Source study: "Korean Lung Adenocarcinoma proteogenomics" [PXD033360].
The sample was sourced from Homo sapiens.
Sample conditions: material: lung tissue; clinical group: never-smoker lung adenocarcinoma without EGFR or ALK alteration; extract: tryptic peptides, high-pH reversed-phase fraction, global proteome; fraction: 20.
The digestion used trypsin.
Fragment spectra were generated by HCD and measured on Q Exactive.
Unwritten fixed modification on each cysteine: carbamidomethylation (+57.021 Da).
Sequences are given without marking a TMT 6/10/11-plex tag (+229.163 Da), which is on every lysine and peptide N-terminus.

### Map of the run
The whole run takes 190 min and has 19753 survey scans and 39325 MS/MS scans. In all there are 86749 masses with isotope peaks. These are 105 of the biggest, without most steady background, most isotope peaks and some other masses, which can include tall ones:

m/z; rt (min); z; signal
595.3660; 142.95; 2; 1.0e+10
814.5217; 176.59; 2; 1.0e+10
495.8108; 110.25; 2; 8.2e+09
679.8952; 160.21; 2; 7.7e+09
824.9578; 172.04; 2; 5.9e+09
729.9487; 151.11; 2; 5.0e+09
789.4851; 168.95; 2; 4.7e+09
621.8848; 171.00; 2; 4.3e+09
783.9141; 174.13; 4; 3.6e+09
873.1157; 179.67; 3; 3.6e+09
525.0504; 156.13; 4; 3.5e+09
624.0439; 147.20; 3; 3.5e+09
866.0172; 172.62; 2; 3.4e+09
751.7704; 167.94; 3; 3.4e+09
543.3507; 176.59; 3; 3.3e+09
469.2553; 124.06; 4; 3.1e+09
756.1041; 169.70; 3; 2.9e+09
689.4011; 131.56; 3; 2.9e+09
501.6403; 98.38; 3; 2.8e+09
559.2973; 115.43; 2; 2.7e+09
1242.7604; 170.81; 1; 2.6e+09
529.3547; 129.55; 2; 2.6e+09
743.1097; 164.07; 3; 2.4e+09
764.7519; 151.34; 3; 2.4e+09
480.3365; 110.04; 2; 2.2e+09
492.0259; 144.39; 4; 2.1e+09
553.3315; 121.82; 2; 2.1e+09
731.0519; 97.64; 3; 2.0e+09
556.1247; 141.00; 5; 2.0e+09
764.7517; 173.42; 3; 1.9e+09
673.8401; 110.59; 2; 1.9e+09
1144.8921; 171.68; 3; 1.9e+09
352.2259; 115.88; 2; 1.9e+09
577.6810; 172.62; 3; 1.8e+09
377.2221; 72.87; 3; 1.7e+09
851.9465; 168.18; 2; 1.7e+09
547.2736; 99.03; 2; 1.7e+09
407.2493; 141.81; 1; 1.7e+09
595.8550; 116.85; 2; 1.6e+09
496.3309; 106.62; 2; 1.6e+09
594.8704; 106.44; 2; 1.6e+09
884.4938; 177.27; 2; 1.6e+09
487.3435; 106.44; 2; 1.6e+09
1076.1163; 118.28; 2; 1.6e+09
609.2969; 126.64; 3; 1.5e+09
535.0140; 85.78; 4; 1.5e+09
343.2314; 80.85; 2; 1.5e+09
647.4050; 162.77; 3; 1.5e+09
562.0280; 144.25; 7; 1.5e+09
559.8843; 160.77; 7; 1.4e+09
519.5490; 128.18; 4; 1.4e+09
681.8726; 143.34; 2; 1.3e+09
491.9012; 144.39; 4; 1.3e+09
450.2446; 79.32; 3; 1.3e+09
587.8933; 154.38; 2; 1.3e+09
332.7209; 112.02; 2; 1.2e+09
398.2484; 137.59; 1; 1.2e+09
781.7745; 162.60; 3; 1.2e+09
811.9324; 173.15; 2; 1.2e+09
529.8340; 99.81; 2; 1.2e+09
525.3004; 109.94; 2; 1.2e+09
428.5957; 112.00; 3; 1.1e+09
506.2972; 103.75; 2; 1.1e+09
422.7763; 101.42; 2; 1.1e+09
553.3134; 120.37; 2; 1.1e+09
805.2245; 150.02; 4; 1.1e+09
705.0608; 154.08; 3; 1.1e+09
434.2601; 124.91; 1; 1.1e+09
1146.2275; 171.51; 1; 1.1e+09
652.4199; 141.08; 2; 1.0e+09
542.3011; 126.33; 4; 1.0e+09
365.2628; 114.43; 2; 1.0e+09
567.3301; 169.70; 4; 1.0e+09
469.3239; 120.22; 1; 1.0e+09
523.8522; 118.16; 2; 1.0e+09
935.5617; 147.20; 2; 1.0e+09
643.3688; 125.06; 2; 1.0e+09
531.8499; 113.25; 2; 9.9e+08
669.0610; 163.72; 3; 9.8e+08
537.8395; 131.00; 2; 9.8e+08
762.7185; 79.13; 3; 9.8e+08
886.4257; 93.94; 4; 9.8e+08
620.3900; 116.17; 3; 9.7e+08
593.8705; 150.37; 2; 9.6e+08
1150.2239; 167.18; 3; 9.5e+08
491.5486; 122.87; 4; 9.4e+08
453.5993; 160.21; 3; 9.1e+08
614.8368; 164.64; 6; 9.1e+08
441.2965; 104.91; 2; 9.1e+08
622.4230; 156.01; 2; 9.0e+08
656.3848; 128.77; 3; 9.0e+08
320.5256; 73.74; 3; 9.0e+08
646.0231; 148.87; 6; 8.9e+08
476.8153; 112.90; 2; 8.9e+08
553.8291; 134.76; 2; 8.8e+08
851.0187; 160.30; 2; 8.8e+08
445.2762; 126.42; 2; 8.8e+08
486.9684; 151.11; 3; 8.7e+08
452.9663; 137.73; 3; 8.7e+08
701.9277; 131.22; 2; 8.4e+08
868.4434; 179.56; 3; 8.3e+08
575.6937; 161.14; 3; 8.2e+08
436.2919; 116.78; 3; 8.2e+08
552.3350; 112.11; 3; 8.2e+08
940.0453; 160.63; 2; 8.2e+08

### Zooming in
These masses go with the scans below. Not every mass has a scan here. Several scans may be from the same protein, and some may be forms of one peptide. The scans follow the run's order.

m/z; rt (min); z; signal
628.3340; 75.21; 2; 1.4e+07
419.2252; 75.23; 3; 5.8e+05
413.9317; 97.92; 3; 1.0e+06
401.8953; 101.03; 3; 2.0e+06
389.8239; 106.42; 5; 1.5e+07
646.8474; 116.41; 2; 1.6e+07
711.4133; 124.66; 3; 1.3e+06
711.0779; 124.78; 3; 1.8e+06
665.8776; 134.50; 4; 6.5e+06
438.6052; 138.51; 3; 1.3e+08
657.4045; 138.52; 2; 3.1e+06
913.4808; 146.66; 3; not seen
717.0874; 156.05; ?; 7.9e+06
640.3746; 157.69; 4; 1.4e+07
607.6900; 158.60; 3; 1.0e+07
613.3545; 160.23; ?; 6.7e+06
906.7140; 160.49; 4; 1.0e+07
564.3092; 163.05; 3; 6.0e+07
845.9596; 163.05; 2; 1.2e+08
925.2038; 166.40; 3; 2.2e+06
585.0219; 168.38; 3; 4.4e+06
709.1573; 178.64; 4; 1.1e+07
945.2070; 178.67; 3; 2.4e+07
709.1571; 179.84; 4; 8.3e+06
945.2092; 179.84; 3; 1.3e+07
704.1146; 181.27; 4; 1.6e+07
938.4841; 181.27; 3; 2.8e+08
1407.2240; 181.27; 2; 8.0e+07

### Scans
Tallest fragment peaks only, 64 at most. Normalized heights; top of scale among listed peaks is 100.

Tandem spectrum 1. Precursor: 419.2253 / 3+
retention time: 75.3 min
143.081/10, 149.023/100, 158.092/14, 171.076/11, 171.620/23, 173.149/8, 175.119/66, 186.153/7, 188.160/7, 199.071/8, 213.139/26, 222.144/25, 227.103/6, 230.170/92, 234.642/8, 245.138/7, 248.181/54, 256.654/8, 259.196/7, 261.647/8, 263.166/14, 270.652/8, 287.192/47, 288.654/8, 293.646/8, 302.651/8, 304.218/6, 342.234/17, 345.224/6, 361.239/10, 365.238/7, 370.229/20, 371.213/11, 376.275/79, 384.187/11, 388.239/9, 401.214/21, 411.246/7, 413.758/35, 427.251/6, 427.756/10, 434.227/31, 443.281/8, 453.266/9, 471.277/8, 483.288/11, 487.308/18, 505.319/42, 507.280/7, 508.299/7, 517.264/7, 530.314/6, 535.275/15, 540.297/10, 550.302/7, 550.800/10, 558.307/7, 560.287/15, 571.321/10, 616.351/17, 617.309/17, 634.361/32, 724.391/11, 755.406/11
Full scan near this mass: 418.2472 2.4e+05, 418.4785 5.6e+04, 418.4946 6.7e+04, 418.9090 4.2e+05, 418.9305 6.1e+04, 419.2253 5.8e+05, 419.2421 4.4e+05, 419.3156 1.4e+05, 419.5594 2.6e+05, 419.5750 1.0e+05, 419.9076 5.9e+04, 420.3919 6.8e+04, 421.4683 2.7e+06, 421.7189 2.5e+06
Proposed peptide: GM[Oxidation]TSEEK
Reliability: almost certain
Identified fragments: 376.275 is y1; 505.319 is y2; 634.361 is y3; 287.192 is b1; 434.227 is b2; 535.275 is b3; 487.308 is y2-H2O; 616.351 is y3-H2O; 370.229 is b2-CH4SO; 471.277 is b3-CH4SO; 517.264 is b3-H2O; 558.307 is b4-CH4SO; 259.196 is a1; 507.280 is a3; 230.170 is tag ion

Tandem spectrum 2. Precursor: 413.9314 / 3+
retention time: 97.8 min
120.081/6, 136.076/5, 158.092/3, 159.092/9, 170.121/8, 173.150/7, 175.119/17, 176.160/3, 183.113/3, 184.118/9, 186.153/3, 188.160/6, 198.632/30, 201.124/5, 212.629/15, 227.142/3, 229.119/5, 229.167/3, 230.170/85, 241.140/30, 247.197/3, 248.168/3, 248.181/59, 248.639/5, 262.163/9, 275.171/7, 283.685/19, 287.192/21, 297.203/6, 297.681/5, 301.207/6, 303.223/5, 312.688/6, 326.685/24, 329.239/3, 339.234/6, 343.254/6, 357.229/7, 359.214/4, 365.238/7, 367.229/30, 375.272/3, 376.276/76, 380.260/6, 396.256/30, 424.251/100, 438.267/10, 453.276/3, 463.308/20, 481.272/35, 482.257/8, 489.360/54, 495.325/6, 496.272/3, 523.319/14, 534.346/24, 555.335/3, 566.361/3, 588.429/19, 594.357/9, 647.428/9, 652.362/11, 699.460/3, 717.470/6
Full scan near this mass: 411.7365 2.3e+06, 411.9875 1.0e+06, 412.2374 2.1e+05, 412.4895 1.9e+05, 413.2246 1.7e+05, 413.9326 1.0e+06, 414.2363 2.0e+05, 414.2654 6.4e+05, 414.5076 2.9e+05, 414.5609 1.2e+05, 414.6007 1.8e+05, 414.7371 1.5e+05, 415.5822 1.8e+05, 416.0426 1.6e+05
Proposed peptide: GHVEVLK
Reliability: almost certain
Identified fragments: 376.276 is y1; 489.360 is y2; 588.429 is y3; 717.470 is y4; 287.192 is b1; 424.251 is b2; 212.629 is b2++; 523.319 is b3; 262.163 is b3++; 652.362 is b4; 326.685 is b4++; 699.460 is y4-H2O; 396.256 is a2; 495.325 is a3; 201.124 is int. VE-CO; 229.119 is int. VE; 230.170 is tag ion

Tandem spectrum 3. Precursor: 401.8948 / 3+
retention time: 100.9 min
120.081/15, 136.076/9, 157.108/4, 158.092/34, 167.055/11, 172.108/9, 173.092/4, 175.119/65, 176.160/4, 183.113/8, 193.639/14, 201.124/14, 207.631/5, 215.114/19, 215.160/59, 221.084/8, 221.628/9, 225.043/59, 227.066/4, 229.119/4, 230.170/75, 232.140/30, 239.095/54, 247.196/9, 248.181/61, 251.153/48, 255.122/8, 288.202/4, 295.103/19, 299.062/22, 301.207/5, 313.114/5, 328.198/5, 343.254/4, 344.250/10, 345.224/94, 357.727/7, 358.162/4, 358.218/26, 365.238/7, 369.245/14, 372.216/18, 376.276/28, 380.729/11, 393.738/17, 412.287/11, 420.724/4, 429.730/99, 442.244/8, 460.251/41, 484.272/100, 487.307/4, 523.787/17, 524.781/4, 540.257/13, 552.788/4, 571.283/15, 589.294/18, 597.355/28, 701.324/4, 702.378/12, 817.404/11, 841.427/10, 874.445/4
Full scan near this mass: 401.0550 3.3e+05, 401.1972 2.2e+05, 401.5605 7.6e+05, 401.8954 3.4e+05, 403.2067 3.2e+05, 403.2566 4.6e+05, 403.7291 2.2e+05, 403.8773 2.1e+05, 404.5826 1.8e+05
Proposed peptide: RDLEDLGR with an M+1 precursor
Reliability: almost certain
Identified fragments: 175.119 is y1; 232.140 is y2; 345.224 is y3; 460.251 is y4; 589.294 is y5; 702.378 is y6; 817.404 is y7; 193.639 is b1++; 251.153 is b2++; 372.216 is b4++; 429.730 is b5++; 157.108 is y1-H2O; 158.092 is y1-NH3; 215.114 is y2-NH3; 328.198 is y3-NH3; 442.244 is y4-H2O; 571.283 is y5-H2O; 484.272 is b2-NH3; 597.355 is b3-NH3; 841.427 is b5-NH3; 420.724 is b5-H2O++; 201.124 is int. DL-CO; 229.119 is int. DL; 358.162 is int. DLE; 230.170 is tag ion

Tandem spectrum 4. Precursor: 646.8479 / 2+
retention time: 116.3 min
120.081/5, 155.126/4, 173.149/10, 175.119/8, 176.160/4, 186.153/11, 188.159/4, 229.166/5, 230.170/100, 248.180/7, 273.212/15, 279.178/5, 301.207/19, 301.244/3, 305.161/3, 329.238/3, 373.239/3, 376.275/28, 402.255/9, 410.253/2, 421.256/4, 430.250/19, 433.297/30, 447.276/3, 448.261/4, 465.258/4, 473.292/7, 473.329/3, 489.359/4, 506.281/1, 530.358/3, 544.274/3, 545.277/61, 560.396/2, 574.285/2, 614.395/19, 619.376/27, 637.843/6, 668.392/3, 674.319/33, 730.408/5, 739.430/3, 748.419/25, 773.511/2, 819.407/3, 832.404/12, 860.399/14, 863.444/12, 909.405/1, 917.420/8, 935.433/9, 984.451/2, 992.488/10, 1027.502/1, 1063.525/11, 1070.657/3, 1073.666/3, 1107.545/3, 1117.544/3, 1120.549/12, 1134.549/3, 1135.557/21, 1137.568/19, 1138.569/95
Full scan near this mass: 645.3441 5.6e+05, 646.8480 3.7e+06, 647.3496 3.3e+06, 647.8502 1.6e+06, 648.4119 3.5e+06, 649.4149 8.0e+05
Proposed peptide: AEDEWGK
Reliability: almost certain
Identified fragments: 376.275 is y1; 433.297 is y2; 619.376 is y3; 748.419 is y4; 863.444 is y5; 992.488 is y6; 301.207 is b1; 430.250 is b2; 545.277 is b3; 674.319 is b4; 860.399 is b5; 917.420 is b6; 730.408 is y4-H2O; 273.212 is a1; 402.255 is a2; 832.404 is a5; 637.843 is precursor-H2O++; 230.170 is tag ion

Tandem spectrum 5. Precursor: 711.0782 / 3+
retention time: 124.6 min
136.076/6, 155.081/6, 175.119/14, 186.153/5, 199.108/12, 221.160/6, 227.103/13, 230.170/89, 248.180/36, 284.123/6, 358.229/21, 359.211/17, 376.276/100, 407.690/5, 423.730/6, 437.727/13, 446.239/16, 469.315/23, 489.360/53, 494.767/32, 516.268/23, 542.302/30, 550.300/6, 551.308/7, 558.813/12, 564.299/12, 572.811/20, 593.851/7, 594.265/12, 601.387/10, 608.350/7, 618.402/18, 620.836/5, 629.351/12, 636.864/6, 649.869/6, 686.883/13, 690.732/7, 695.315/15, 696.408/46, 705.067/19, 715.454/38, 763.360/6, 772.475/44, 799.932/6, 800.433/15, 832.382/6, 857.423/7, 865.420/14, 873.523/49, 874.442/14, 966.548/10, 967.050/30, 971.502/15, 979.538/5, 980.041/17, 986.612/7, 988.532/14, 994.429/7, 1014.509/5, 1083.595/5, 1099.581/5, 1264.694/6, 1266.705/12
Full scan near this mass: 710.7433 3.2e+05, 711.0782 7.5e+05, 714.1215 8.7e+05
Proposed peptide: ETREERIITGPEIK with an M+2 precursor
Reliability: highly likely
Identified fragments: 376.276 is y1; 489.360 is y2; 618.402 is y3; 715.454 is y4; 358.229 is y4++; 772.475 is y5; 873.523 is y6; 986.612 is y7; 359.211 is b1; 874.442 is b5; 437.727 is b5++; 857.423 is b5-NH3; 284.123 is int. GPE; 230.170 is tag ion

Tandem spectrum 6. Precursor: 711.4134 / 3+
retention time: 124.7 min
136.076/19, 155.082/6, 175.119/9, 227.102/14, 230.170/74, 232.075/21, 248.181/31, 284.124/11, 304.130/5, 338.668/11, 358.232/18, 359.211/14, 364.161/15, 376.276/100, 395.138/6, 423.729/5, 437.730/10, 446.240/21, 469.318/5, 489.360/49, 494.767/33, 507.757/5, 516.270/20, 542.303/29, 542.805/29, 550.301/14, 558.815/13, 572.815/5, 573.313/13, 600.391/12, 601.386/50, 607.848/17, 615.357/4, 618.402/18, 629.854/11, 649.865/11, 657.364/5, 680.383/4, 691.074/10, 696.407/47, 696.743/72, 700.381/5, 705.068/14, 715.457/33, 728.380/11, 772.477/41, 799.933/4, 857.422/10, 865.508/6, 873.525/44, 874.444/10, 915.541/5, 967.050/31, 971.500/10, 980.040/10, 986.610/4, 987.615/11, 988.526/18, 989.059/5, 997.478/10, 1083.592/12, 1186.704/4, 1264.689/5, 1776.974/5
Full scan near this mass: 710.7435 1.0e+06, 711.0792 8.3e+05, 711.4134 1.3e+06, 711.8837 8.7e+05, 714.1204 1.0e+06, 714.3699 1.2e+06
Proposed peptide: ETREERIITGPEIK with an M+3 precursor
Reliability: highly likely
Identified fragments: 376.276 is y1; 489.360 is y2; 618.402 is y3; 715.457 is y4; 358.232 is y4++; 772.477 is y5; 873.525 is y6; 986.610 is y7; 359.211 is b1; 874.444 is b5; 437.730 is b5++; 600.391 is y3-H2O; 728.380 is b4-NH3; 857.422 is b5-NH3; 284.124 is int. GPE; 230.170 is tag ion; 987.615 is y7 isotope

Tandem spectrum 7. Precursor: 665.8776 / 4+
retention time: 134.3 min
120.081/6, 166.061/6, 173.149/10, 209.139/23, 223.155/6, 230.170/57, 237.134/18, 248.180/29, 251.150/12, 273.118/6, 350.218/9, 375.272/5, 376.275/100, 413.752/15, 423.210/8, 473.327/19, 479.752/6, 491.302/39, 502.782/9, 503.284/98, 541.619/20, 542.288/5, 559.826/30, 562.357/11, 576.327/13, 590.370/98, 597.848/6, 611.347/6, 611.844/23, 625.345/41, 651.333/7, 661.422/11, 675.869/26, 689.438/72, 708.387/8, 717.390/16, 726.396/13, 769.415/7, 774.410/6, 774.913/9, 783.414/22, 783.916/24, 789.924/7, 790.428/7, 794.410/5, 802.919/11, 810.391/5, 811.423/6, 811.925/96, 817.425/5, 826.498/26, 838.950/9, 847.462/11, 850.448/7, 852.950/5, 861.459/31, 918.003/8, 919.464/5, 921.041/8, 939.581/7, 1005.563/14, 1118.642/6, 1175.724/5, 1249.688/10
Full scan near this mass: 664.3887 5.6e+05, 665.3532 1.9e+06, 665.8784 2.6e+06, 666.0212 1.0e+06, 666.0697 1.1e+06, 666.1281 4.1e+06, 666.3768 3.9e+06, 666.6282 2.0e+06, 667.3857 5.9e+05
Proposed peptide: SKESDIMTTNGVIHVVDK
Reliability: almost certain
Identified fragments: 376.275 is y1; 491.302 is y2; 590.370 is y3; 689.438 is y4; 826.498 is y5; 413.752 is y5++; 939.581 is y6; 1005.563 is b5; 503.284 is b5++; 1118.642 is b6; 559.826 is b6++; 1249.688 is b7; 625.345 is b7++; 675.869 is b8++; 726.396 is b9++; 783.414 is b10++; 811.925 is b11++; 861.459 is b12++; 918.003 is b13++; 717.390 is b9-H2O++; 774.410 is b10-H2O++; 802.919 is b11-H2O++; 852.950 is b12-NH3++; 209.139 is int. HV-CO; 223.155 is int. IH-CO; 237.134 is int. HV; 251.150 is int. IH; 273.118 is int. TNG; 350.218 is int. VIH; 230.170 is tag ion; 774.913 is b10-H2O++ isotope; 783.916 is b10++ isotope

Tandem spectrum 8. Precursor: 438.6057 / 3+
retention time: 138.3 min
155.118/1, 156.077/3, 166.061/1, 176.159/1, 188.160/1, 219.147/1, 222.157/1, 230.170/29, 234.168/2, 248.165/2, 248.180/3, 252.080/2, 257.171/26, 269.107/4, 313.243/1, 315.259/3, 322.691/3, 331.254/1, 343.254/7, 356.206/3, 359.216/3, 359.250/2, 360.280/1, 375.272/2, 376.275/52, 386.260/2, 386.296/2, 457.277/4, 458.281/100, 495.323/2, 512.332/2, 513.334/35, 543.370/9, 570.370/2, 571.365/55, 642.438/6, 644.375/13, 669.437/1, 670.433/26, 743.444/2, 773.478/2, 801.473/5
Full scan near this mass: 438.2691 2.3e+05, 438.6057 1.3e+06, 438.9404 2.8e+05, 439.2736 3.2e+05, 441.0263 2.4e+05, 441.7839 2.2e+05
Proposed peptide: LDIVMHK
Reliability: almost certain
Identified fragments: 376.275 is y1; 513.334 is y2; 257.171 is y2++; 644.375 is y3; 322.691 is y3++; 743.444 is y4; 343.254 is b1; 458.281 is b2; 571.365 is b3; 670.433 is b4; 801.473 is b5; 359.250 is y1-NH3; 495.323 is y2-H2O; 315.259 is a1; 543.370 is a3; 642.438 is a4; 773.478 is a5; 269.107 is int. MH; 230.170 is tag ion

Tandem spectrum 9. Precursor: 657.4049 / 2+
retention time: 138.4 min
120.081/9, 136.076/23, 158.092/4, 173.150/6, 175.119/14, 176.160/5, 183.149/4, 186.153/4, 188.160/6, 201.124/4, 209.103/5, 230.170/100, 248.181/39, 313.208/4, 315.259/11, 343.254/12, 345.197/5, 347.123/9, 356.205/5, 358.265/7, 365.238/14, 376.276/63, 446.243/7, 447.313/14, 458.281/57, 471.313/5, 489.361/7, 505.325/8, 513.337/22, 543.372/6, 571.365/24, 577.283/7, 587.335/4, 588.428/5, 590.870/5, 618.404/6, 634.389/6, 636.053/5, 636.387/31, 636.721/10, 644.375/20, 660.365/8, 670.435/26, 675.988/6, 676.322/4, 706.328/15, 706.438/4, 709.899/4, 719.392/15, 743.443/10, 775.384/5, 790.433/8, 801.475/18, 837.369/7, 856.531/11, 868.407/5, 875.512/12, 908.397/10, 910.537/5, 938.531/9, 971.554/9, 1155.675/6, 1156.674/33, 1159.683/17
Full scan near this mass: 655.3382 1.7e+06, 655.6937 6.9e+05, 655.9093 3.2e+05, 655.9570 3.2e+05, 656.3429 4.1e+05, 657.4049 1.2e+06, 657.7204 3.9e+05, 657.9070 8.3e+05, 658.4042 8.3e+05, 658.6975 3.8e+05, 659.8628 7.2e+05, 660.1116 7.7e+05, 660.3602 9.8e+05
The same neutral mass as scan 8, at another charge and at about the same time. The peaks in common include scan 8's b2, b3, b4, b5, y1, y2, y3 and y4.
Proposed peptide: LDIVMHK
Reliability: almost certain
Identified fragments: 376.276 is y1; 513.337 is y2; 644.375 is y3; 743.443 is y4; 856.531 is y5; 971.554 is y6; 343.254 is b1; 458.281 is b2; 571.365 is b3; 670.435 is b4; 801.475 is b5; 938.531 is b6; 358.265 is y1-H2O; 315.259 is a1; 543.372 is a3; 910.537 is a6; 230.170 is tag ion

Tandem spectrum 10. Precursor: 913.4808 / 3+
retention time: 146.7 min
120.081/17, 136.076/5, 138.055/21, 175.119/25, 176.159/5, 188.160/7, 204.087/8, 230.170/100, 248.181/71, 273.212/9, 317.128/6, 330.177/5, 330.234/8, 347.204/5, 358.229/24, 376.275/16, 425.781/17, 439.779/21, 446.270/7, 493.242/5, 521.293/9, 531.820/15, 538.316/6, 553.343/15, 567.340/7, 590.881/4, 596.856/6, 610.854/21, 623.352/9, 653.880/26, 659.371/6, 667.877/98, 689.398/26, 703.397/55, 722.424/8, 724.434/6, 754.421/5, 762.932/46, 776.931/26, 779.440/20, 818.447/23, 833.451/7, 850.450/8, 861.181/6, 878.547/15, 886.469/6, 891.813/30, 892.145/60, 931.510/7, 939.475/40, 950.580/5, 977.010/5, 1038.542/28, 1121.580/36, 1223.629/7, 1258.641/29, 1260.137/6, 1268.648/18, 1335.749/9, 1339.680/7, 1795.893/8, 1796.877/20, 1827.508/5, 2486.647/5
Proposed peptide: QYKPSASNAFM[Oxidation]VCGVLYATR with an M+1 precursor
Reliability: almost certain
Identified fragments: 175.119 is y1; 347.204 is y3; 623.352 is y5; 722.424 is y6; 779.440 is y7; 939.475 is y8; 1038.542 is y9; 358.229 is b1; 521.293 is b2; 878.547 is b3; 439.779 is b3++; 531.820 is b5++; 567.340 is b6++; 610.854 is b7++; 667.877 is b8++; 703.397 is b9++; 776.931 is b10++; 850.450 is b11++; 330.177 is y3-NH3; 493.242 is y4-NH3; 1121.580 is y10-CH4SO; 1268.648 is y11-CH4SO; 1339.680 is y12-CH4SO; 1795.893 is y17-CH4SO; 659.371 is b8-NH3++; 330.234 is a1; 891.813 is precursor-CH4SO+++; 317.128 is int. VCG; 120.081 is immonium F; 136.076 is immonium Y; 230.170 is tag ion; 892.145 is precursor-CH4SO+++ isotope

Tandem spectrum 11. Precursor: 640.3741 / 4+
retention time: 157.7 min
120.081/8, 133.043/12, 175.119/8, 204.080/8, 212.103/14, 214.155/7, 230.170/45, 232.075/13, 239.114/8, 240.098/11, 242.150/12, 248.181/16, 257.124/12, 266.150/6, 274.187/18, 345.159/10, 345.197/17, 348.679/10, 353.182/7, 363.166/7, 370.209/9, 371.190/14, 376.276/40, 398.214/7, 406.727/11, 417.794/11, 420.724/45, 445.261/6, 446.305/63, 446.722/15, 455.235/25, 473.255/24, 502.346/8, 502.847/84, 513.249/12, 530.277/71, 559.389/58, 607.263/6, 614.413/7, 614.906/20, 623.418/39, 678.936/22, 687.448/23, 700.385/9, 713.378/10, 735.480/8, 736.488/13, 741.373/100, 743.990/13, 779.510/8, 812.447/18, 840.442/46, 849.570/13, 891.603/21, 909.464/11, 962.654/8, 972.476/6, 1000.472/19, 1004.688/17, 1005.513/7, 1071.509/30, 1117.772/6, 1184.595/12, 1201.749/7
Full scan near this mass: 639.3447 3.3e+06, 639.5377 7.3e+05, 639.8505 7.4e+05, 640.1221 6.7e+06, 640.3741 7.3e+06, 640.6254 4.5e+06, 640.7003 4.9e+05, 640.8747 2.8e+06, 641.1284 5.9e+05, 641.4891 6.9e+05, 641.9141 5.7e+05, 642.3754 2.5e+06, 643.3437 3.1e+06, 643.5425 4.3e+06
Proposed peptide: DQGPNVCALQQILGTKK with an M+1 precursor
Reliability: almost certain
Identified fragments: 376.276 is y1; 417.794 is y3++; 891.603 is y4; 446.305 is y4++; 1004.688 is y5; 502.847 is y5++; 1117.772 is y6; 559.389 is y6++; 623.418 is y7++; 687.448 is y8++; 743.990 is y9++; 779.510 is y10++; 345.197 is b1; 473.255 is b2; 530.277 is b3; 741.373 is b5; 840.442 is b6; 1000.472 is b7; 1071.509 is b8; 1184.595 is b9; 614.413 is y7-H2O++; 614.906 is y7-NH3++; 678.936 is y8-NH3++; 735.480 is y9-NH3++; 513.249 is b3-NH3; 445.261 is a2; 713.378 is a5; 812.447 is a6; 972.476 is a7; 204.080 is int. CA-CO; 212.103 is int. PN; 214.155 is int. LQ-CO; 232.075 is int. CA; 242.150 is int. LQ; 257.124 is int. QQ; 345.159 is int. CAL; 370.209 is int. LQQ; 133.043 is immonium C(cam); 230.170 is tag ion

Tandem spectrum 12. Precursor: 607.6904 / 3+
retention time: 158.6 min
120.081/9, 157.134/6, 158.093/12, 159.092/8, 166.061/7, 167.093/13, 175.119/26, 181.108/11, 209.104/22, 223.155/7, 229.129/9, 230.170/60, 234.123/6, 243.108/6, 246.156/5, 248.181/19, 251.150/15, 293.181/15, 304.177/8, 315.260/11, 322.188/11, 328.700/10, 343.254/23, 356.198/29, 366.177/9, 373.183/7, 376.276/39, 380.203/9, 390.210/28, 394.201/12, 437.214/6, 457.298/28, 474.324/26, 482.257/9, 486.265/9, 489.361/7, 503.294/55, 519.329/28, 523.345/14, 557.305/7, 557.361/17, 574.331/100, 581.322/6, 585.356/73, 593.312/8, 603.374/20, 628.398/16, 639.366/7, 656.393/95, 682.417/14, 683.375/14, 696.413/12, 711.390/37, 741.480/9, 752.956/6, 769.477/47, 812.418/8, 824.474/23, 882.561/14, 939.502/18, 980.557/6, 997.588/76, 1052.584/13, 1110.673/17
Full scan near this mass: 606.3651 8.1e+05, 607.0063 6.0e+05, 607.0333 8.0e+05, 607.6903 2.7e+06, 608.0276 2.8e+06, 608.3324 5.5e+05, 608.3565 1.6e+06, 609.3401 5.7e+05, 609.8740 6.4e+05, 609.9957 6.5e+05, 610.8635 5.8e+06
Proposed peptide: LNQALLDLHALGSAR
Reliability: almost certain
Identified fragments: 175.119 is y1; 246.156 is y2; 390.210 is y4; 503.294 is y5; 574.331 is y6; 711.390 is y7; 356.198 is y7++; 824.474 is y8; 939.502 is y9; 1052.584 is y10; 343.254 is b1; 457.298 is b2; 585.356 is b3; 656.393 is b4; 769.477 is b5; 882.561 is b6; 997.588 is b7; 1110.673 is b8; 158.093 is y1-NH3; 229.129 is y2-NH3; 373.183 is y4-NH3; 486.265 is y5-NH3; 557.305 is y6-NH3; 639.366 is b4-NH3; 980.557 is b7-NH3; 315.260 is a1; 557.361 is a3; 628.398 is a4; 741.480 is a5; 181.108 is int. HA-CO; 209.104 is int. HA; 223.155 is int. LH-CO; 243.108 is int. NQ; 251.150 is int. LH; 322.188 is int. LHA; 366.177 is int. DLH; 437.214 is int. DLHA; 230.170 is tag ion

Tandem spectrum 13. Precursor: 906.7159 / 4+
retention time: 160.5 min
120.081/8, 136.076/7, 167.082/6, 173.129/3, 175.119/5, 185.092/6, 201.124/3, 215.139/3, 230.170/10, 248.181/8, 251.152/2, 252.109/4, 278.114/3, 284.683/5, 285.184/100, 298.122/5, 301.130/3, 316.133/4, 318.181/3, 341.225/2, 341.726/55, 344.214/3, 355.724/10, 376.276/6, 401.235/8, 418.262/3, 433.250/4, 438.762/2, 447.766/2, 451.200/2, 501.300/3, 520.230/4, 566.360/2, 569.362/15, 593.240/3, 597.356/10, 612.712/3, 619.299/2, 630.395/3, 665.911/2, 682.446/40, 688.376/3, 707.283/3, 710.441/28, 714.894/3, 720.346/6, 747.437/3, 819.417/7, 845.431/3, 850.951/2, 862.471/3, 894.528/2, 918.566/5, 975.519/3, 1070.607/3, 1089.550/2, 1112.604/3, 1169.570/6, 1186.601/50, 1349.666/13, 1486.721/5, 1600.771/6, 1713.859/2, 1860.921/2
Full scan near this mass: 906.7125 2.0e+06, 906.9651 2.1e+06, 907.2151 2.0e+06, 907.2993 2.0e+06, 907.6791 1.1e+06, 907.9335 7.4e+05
Proposed peptide: NGM[Oxidation]IIPSMYNNLGLFINHYPNGVVTVNCAR
Reliability: about even
Close rivals: NGMIIPSM[Oxidation]YNNLGLFINHYPNGVVTVNCAR - less likely
Identified fragments, assuming the first: 175.119 is y1; 520.230 is y4; 619.299 is y5; 720.346 is y6; 819.417 is y7; 1186.601 is y11; 1349.666 is y12; 1486.721 is y13; 1600.771 is y14; 1713.859 is y15; 1860.921 is y16; 344.214 is b1; 401.235 is b2; 1169.570 is y11-NH3; 597.356 is b4-CH4SO; 710.441 is b5-CH4SO; 894.528 is b7-CH4SO; 298.122 is int. PSM-H2O; 316.133 is int. PSM; 318.181 is int. GLF; 593.240 is int. PSMYN; 707.283 is int. PSMYNN; 120.081 is immonium F; 136.076 is immonium Y; 230.170 is tag ion

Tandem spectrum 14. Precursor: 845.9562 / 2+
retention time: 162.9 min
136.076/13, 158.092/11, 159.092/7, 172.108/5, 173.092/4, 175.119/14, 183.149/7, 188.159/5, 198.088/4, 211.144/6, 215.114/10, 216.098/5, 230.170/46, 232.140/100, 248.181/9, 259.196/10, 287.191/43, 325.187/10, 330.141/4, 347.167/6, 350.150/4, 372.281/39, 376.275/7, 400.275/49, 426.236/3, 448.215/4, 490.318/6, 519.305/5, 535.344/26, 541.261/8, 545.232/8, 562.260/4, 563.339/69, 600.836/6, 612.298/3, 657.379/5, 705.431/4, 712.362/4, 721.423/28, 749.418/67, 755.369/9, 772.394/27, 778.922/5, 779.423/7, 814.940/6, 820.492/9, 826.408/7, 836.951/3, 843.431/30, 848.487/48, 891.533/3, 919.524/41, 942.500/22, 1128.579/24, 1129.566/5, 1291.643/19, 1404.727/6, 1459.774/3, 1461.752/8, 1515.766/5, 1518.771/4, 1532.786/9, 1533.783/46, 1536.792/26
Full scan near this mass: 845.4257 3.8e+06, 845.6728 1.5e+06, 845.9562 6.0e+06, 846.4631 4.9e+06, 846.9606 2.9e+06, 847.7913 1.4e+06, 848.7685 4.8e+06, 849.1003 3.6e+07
Proposed peptide: GLYWVAPLNTDGR
Reliability: almost certain
Identified fragments: 175.119 is y1; 232.140 is y2; 347.167 is y3; 448.215 is y4; 562.260 is y5; 772.394 is y7; 843.431 is y8; 942.500 is y9; 1128.579 is y10; 1291.643 is y11; 1404.727 is y12; 287.191 is b1; 400.275 is b2; 563.339 is b3; 749.418 is b4; 848.487 is b5; 919.524 is b6; 1459.774 is b11; 158.092 is y1-NH3; 215.114 is y2-NH3; 330.141 is y3-NH3; 545.232 is y5-NH3; 755.369 is y7-NH3; 826.408 is y8-NH3; 259.196 is a1; 372.281 is a2; 535.344 is a3; 721.423 is a4; 820.492 is a5; 891.533 is a6; 836.951 is precursor-H2O++; 183.149 is int. PL-CO; 198.088 is int. NT-H2O; 211.144 is int. PL; 216.098 is int. NT; 325.187 is int. PLN; 350.150 is int. YW; 426.236 is int. PLNT; 541.261 is int. PLNTD; 136.076 is immonium Y; 159.092 is immonium W; 230.170 is tag ion

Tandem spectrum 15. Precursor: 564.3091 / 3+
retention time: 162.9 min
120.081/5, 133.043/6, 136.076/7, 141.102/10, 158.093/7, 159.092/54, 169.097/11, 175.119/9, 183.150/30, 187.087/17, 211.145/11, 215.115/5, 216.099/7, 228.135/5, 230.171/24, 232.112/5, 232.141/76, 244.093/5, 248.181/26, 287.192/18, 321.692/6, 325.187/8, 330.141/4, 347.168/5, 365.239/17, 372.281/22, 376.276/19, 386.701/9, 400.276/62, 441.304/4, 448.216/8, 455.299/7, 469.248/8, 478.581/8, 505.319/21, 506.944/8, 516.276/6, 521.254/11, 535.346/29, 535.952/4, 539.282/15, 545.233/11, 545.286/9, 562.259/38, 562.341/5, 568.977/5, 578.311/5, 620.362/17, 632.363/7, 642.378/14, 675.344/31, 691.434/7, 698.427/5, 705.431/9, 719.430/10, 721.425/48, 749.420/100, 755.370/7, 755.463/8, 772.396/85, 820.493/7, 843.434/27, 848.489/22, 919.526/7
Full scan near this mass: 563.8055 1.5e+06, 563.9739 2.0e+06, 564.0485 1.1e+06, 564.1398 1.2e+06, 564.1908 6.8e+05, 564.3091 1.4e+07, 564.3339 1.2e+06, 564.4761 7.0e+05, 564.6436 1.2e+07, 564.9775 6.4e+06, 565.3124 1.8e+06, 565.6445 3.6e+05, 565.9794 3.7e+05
Same neutral mass as scan 14, in a different charge state and at about the same time. The peaks in common include that scan's b6, y1, y2, y3, y4, y5, y7 and y8.
Proposed peptide: GLYWVAPLNTDGR
Reliability: almost certain
Identified fragments: 175.119 is y1; 232.141 is y2; 347.168 is y3; 448.216 is y4; 562.259 is y5; 675.344 is y6; 772.396 is y7; 386.701 is y7++; 843.434 is y8; 287.192 is b1; 400.276 is b2; 749.420 is b4; 848.489 is b5; 919.526 is b6; 158.093 is y1-NH3; 215.115 is y2-NH3; 330.141 is y3-NH3; 216.099 is y4-NH3++; 545.233 is y5-NH3; 755.370 is y7-NH3; 372.281 is a2; 535.346 is a3; 721.425 is a4; 820.493 is a5; 141.102 is int. AP-CO; 169.097 is int. AP; 183.150 is int. PL-CO; 211.145 is int. PL; 228.135 is int. LN; 325.187 is int. PLN; 136.076 is immonium Y; 159.092 is immonium W; 230.171 is tag ion

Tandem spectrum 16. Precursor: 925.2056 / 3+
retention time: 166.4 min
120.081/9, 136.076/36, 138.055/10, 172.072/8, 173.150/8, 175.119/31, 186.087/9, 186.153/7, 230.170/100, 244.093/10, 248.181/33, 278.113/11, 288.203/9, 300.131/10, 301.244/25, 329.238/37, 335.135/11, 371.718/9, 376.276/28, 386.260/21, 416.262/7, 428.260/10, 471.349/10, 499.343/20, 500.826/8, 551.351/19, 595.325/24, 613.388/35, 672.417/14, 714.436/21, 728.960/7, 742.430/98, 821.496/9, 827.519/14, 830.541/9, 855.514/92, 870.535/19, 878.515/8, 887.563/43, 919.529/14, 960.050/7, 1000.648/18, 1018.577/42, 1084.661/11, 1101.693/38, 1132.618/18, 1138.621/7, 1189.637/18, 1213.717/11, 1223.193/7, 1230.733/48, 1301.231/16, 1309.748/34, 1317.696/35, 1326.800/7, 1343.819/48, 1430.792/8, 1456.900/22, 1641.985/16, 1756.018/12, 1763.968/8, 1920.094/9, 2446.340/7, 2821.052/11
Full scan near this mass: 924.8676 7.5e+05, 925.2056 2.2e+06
Proposed peptide: VGLNELYNGQILETIGGKQLR
Reliability: almost certain
Identified fragments: 175.119 is y1; 288.203 is y2; 416.262 is y3; 830.541 is y5; 887.563 is y6; 1000.648 is y7; 500.826 is y7++; 1101.693 is y8; 551.351 is y8++; 1230.733 is y9; 1343.819 is y10; 672.417 is y10++; 1456.900 is y11; 728.960 is y11++; 1641.985 is y13; 821.496 is y13++; 1756.018 is y14; 878.515 is y14++; 960.050 is y15++; 1223.193 is y20++; 329.238 is b1; 386.260 is b2; 499.343 is b3; 613.388 is b4; 742.430 is b5; 855.514 is b6; 1018.577 is b7; 1132.618 is b8; 1189.637 is b9; 1317.696 is b10; 1430.792 is b11; 870.535 is y6-NH3; 1084.661 is y8-NH3; 1213.717 is y9-NH3; 1326.800 is y10-NH3; 301.244 is a1; 471.349 is a3; 714.436 is a5; 827.519 is a6; 919.529 is precursor-NH3+++; 172.072 is int. NG; 186.087 is int. GQ; 244.093 is int. NE; 278.113 is int. YN; 300.131 is int. NGQ; 335.135 is int. YNG; 136.076 is immonium Y; 230.170 is tag ion

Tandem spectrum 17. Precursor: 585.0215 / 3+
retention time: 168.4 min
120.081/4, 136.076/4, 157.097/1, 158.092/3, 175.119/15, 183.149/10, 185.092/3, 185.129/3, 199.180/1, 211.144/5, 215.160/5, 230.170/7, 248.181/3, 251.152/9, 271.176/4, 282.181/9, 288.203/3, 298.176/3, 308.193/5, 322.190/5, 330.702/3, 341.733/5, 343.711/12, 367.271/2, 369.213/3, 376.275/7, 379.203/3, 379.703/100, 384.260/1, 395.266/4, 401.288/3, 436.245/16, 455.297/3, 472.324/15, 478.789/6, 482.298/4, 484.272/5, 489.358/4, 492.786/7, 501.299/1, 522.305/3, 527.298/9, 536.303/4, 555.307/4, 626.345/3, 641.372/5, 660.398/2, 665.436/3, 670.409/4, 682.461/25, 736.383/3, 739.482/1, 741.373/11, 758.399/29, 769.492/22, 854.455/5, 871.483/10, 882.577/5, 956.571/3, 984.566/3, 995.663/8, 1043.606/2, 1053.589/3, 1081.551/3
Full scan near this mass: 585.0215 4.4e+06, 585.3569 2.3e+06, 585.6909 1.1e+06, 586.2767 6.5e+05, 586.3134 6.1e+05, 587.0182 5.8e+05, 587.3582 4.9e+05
Proposed peptide: RDAADLLSPLALLR
Reliability: almost certain
Identified fragments: 175.119 is y1; 288.203 is y2; 401.288 is y3; 472.324 is y4; 682.461 is y6; 341.733 is y6++; 769.492 is y7; 882.577 is y8; 995.663 is y9; 501.299 is b2; 251.152 is b2++; 322.190 is b4++; 758.399 is b5; 379.703 is b5++; 871.483 is b6; 436.245 is b6++; 984.566 is b7; 492.786 is b7++; 536.303 is b8++; 641.372 is b10++; 158.092 is y1-NH3; 271.176 is y2-NH3; 384.260 is y3-NH3; 455.297 is y4-NH3; 665.436 is y6-NH3; 484.272 is b2-NH3; 555.307 is b3-NH3; 626.345 is b4-NH3; 741.373 is b5-NH3; 854.455 is b6-NH3; 1053.589 is b8-H2O; 527.298 is b8-H2O++; 956.571 is a7; 157.097 is int. SP-CO; 183.149 is int. PL-CO; 185.092 is int. SP; 185.129 is int. LA; 211.144 is int. PL; 282.181 is int. PLA; 298.176 is int. LSP; 369.213 is int. SPLA; 395.266 is int. PLAL; 230.170 is tag ion

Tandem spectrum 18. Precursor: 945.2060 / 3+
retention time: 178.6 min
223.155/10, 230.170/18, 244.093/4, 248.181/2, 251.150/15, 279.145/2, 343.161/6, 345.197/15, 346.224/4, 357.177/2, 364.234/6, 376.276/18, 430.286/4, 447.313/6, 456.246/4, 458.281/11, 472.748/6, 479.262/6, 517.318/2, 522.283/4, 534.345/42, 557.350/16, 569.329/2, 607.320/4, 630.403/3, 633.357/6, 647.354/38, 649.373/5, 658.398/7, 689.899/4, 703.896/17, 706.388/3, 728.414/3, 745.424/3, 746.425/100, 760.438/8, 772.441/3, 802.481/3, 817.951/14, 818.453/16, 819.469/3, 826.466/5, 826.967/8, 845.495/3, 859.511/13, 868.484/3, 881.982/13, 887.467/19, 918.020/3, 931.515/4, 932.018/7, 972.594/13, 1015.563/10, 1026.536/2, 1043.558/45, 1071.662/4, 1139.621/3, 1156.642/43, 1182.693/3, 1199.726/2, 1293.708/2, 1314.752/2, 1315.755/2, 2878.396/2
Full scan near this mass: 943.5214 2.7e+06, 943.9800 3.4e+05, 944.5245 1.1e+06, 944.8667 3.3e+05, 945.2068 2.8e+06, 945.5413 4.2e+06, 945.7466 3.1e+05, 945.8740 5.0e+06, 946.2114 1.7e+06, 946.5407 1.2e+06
Proposed peptide: DIVTNN[Deamidated]GVIHLIDQVLIPDSAK
Reliability: almost certain
Identified fragments: 376.276 is y1; 447.313 is y2; 534.345 is y3; 649.373 is y4; 746.425 is y5; 859.511 is y6; 972.594 is y7; 1071.662 is y8; 1199.726 is y9; 1314.752 is y10; 345.197 is b1; 458.281 is b2; 557.350 is b3; 658.398 is b4; 772.441 is b5; 887.467 is b6; 1043.558 is b8; 1156.642 is b9; 1293.708 is b10; 647.354 is b10++; 703.896 is b11++; 760.438 is b12++; 817.951 is b13++; 881.982 is b14++; 931.515 is b15++; 517.318 is y3-NH3; 728.414 is y5-H2O; 1182.693 is y9-NH3; 1026.536 is b8-NH3; 1139.621 is b9-NH3; 430.286 is a2; 630.403 is a4; 1015.563 is a8; 223.155 is int. IH-CO; 244.093 is int. DQ; 251.150 is int. IH; 343.161 is int. DQV; 357.177 is int. IDQ; 364.234 is int. IHL; 456.246 is int. IDQV; 479.262 is int. HLID; 230.170 is tag ion; 818.453 is b13++ isotope; 932.018 is b15++ isotope; 1315.755 is y10 isotope

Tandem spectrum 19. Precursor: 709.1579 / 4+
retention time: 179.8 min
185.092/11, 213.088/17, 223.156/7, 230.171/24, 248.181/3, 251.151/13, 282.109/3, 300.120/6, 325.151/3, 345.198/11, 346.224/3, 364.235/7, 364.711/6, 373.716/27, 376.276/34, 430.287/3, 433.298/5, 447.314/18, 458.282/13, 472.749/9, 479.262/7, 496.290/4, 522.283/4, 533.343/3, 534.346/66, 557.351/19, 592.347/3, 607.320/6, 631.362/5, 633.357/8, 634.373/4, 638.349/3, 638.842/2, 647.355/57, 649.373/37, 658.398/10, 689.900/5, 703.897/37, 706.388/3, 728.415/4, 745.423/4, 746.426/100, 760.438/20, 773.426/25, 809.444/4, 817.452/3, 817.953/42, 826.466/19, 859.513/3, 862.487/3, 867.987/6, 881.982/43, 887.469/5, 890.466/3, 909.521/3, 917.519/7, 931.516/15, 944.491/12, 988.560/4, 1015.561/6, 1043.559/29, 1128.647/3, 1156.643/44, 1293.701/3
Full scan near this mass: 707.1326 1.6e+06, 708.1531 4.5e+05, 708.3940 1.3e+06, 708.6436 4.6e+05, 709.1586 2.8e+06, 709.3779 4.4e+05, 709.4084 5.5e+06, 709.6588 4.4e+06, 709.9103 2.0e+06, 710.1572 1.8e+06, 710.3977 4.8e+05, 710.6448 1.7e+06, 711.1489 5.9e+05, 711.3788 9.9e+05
The same neutral mass as scan 18, at another charge. A modification may sit on another residue here, which would move the fragments between the two sites. Shared peaks include that scan's b14++, b15++, y1, y2, y3, y4, y5 and y6.
Proposed peptide: DIVTN[Deamidated]NGVIHLIDQVLIPDSAK
Reliability: highly likely
Close rivals: DIVTNN[Deamidated]GVIHLIDQVLIPDSAK - less likely
Identified fragments, assuming the first: 376.276 is y1; 447.314 is y2; 534.346 is y3; 649.373 is y4; 746.426 is y5; 373.716 is y5++; 859.513 is y6; 345.198 is b1; 458.282 is b2; 557.351 is b3; 658.398 is b4; 773.426 is b5; 887.469 is b6; 944.491 is b7; 1043.559 is b8; 1156.643 is b9; 1293.701 is b10; 647.355 is b10++; 703.897 is b11++; 760.438 is b12++; 817.953 is b13++; 881.982 is b14++; 931.516 is b15++; 631.362 is y4-H2O; 728.415 is y5-H2O; 364.711 is y5-H2O++; 638.349 is b10-H2O++; 638.842 is b10-NH3++; 809.444 is b13-NH3++; 430.287 is a2; 1015.561 is a8; 1128.647 is a9; 185.092 is int. PD-CO; 213.088 is int. PD; 223.156 is int. IH-CO; 251.151 is int. IH; 282.109 is int. PDS-H2O; 300.120 is int. PDS; 364.235 is int. IHL; 479.262 is int. HLID; 230.171 is tag ion

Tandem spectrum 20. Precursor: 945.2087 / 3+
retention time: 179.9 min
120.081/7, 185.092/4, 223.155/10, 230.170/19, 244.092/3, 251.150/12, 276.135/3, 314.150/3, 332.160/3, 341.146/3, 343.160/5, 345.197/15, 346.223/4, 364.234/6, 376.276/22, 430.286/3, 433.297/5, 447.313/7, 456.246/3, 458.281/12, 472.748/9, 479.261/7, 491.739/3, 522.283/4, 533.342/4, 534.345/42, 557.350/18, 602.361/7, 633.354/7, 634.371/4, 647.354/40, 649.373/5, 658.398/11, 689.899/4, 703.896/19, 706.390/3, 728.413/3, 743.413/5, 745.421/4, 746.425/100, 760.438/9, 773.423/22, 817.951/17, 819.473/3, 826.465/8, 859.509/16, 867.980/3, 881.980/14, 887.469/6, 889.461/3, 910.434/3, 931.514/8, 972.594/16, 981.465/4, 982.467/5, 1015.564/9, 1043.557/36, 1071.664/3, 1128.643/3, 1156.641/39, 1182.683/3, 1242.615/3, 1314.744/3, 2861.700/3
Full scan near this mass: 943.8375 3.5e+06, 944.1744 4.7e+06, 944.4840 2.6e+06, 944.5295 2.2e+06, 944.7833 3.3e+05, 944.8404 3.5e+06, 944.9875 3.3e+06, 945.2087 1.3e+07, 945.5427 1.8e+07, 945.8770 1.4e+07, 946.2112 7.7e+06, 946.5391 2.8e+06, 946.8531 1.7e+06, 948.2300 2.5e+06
The same neutral mass as scan 19, in a different charge state and at about the same time. Shared peaks include scan 19's b14++, b15++, y1, y2, y3, y4, y5 and y6.
Proposed peptide: DIVTN[Deamidated]NGVIHLIDQVLIPDSAK
Reliability: highly likely
Close rivals: DIVTNN[Deamidated]GVIHLIDQVLIPDSAK - less likely
Identified fragments, assuming the first: 376.276 is y1; 447.313 is y2; 534.345 is y3; 649.373 is y4; 746.425 is y5; 859.509 is y6; 972.594 is y7; 1071.664 is y8; 1314.744 is y10; 345.197 is b1; 458.281 is b2; 557.350 is b3; 658.398 is b4; 773.423 is b5; 887.469 is b6; 1043.557 is b8; 1156.641 is b9; 647.354 is b10++; 703.896 is b11++; 760.438 is b12++; 817.951 is b13++; 881.980 is b14++; 931.514 is b15++; 728.413 is y5-H2O; 1182.683 is y9-NH3; 430.286 is a2; 1015.564 is a8; 1128.643 is a9; 223.155 is int. IH-CO; 244.092 is int. DQ; 251.150 is int. IH; 343.160 is int. DQV; 364.234 is int. IHL; 456.246 is int. IDQV; 479.261 is int. HLID; 230.170 is tag ion

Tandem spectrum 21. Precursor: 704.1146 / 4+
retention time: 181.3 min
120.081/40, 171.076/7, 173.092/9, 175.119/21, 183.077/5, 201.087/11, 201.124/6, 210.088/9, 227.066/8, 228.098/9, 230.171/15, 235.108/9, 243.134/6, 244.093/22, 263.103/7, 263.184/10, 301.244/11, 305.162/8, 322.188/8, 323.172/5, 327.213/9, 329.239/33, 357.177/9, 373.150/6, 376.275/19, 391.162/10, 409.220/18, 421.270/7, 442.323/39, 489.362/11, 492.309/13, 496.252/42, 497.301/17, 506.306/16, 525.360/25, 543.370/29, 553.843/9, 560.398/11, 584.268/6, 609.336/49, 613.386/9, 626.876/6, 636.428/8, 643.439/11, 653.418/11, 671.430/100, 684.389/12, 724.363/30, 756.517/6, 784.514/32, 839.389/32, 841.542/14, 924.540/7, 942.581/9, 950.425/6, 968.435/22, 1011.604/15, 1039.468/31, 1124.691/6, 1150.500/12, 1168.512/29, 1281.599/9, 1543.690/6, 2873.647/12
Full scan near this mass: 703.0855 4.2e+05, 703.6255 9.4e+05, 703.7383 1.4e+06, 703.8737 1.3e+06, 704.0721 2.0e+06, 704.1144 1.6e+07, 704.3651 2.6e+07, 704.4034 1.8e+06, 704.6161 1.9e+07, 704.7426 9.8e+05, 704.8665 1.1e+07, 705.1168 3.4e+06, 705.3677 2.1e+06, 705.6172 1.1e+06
Proposed peptide: VLTQIGTSIQDFIEAEDDLSSFR
Reliability: almost certain
Identified fragments: 175.119 is y1; 322.188 is y2; 409.220 is y3; 496.252 is y4; 609.336 is y5; 724.363 is y6; 839.389 is y7; 968.435 is y8; 1039.468 is y9; 1168.512 is y10; 1281.599 is y11; 1543.690 is y13; 329.239 is b1; 442.323 is b2; 543.370 is b3; 671.430 is b4; 784.514 is b5; 841.542 is b6; 942.581 is b7; 305.162 is y2-NH3; 950.425 is y8-H2O; 1150.500 is y10-H2O; 525.360 is b3-H2O; 653.418 is b4-H2O; 1011.604 is b8-H2O; 1124.691 is b9-H2O; 301.244 is a1; 643.439 is a4; 756.517 is a5; 173.092 is int. EA-CO; 183.077 is int. EA-H2O; 201.087 is int. EA; 201.124 is int. SI; 235.108 is int. SF; 243.134 is int. IE; 244.093 is int. QD; 263.103 is int. DF; 357.177 is int. IQD; 391.162 is int. QDF; 120.081 is immonium F; 230.171 is tag ion

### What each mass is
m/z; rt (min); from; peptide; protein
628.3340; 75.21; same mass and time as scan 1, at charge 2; GM[Oxidation]TSEEK; POSTN
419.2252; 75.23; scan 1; GM[Oxidation]TSEEK; POSTN
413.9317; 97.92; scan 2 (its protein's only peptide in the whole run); GHVEVLK; RNASEL (rests on one peptide)
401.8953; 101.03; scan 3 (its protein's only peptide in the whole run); RDLEDLGR with an M+1 precursor; RNASEL (rests on one peptide)
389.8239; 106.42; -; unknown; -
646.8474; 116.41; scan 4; AEDEWGK; FTL
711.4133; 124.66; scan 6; ETREERIITGPEIK with an M+3 precursor; POSTN
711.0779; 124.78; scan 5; ETREERIITGPEIK with an M+2 precursor; POSTN
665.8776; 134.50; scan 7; SKESDIMTTNGVIHVVDK; POSTN
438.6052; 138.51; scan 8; LDIVMHK; OLFM4
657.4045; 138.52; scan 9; LDIVMHK; OLFM4
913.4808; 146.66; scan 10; QYKPSASNAFM[Oxidation]VCGVLYATR with an M+1 precursor; OLFM4
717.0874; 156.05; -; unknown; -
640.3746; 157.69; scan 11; DQGPNVCALQQILGTKK with an M+1 precursor; POSTN
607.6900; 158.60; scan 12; LNQALLDLHALGSAR; FTL
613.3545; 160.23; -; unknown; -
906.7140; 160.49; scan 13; NGM[Oxidation]IIPSMYNNLGLFINHYPNGVVTVNCAR (site uncertain); POSTN
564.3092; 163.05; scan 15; GLYWVAPLNTDGR; OLFM4
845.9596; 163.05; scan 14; GLYWVAPLNTDGR; OLFM4
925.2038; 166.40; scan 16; VGLNELYNGQILETIGGKQLR; POSTN
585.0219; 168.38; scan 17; RDAADLLSPLALLR; MFSD10
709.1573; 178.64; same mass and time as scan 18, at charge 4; DIVTNN[Deamidated]GVIHLIDQVLIPDSAK; POSTN
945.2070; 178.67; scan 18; DIVTNN[Deamidated]GVIHLIDQVLIPDSAK; POSTN
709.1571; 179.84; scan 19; DIVTN[Deamidated]NGVIHLIDQVLIPDSAK (site uncertain); POSTN
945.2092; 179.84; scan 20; DIVTN[Deamidated]NGVIHLIDQVLIPDSAK (site uncertain); POSTN
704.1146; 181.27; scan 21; VLTQIGTSIQDFIEAEDDLSSFR; POSTN
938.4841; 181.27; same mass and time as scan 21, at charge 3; VLTQIGTSIQDFIEAEDDLSSFR; POSTN
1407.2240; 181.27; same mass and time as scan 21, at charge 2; VLTQIGTSIQDFIEAEDDLSSFR; POSTN

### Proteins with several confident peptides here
- Scans 1, 5, 6, 7, 11, 13, 16, 18, 19, 20 and 21: 8 peptides of Periostin (POSTN, Q15063). These scans cover residues 38-54, 181-210, 229-251, 350-371, 438-458, 543-549, 609-626 and 748-761 of its 836 residues.
- Scans 2 and 3: 2 peptides of 2-5A-dependent ribonuclease (RNASEL, Q05823). These scans cover residues 179-185 and 519-526 of its 741 residues.
- Scans 4 and 12: 2 peptides of Ferritin light chain (FTL, P02792). These scans cover residues 86-92 and 107-121 of its 175 residues.
- Scans 8, 9, 10, 14 and 15: 3 peptides of Olfactomedin-4 (OLFM4, Q6UX06). These scans cover residues 286-298, 425-444 and 467-473 of its 510 residues.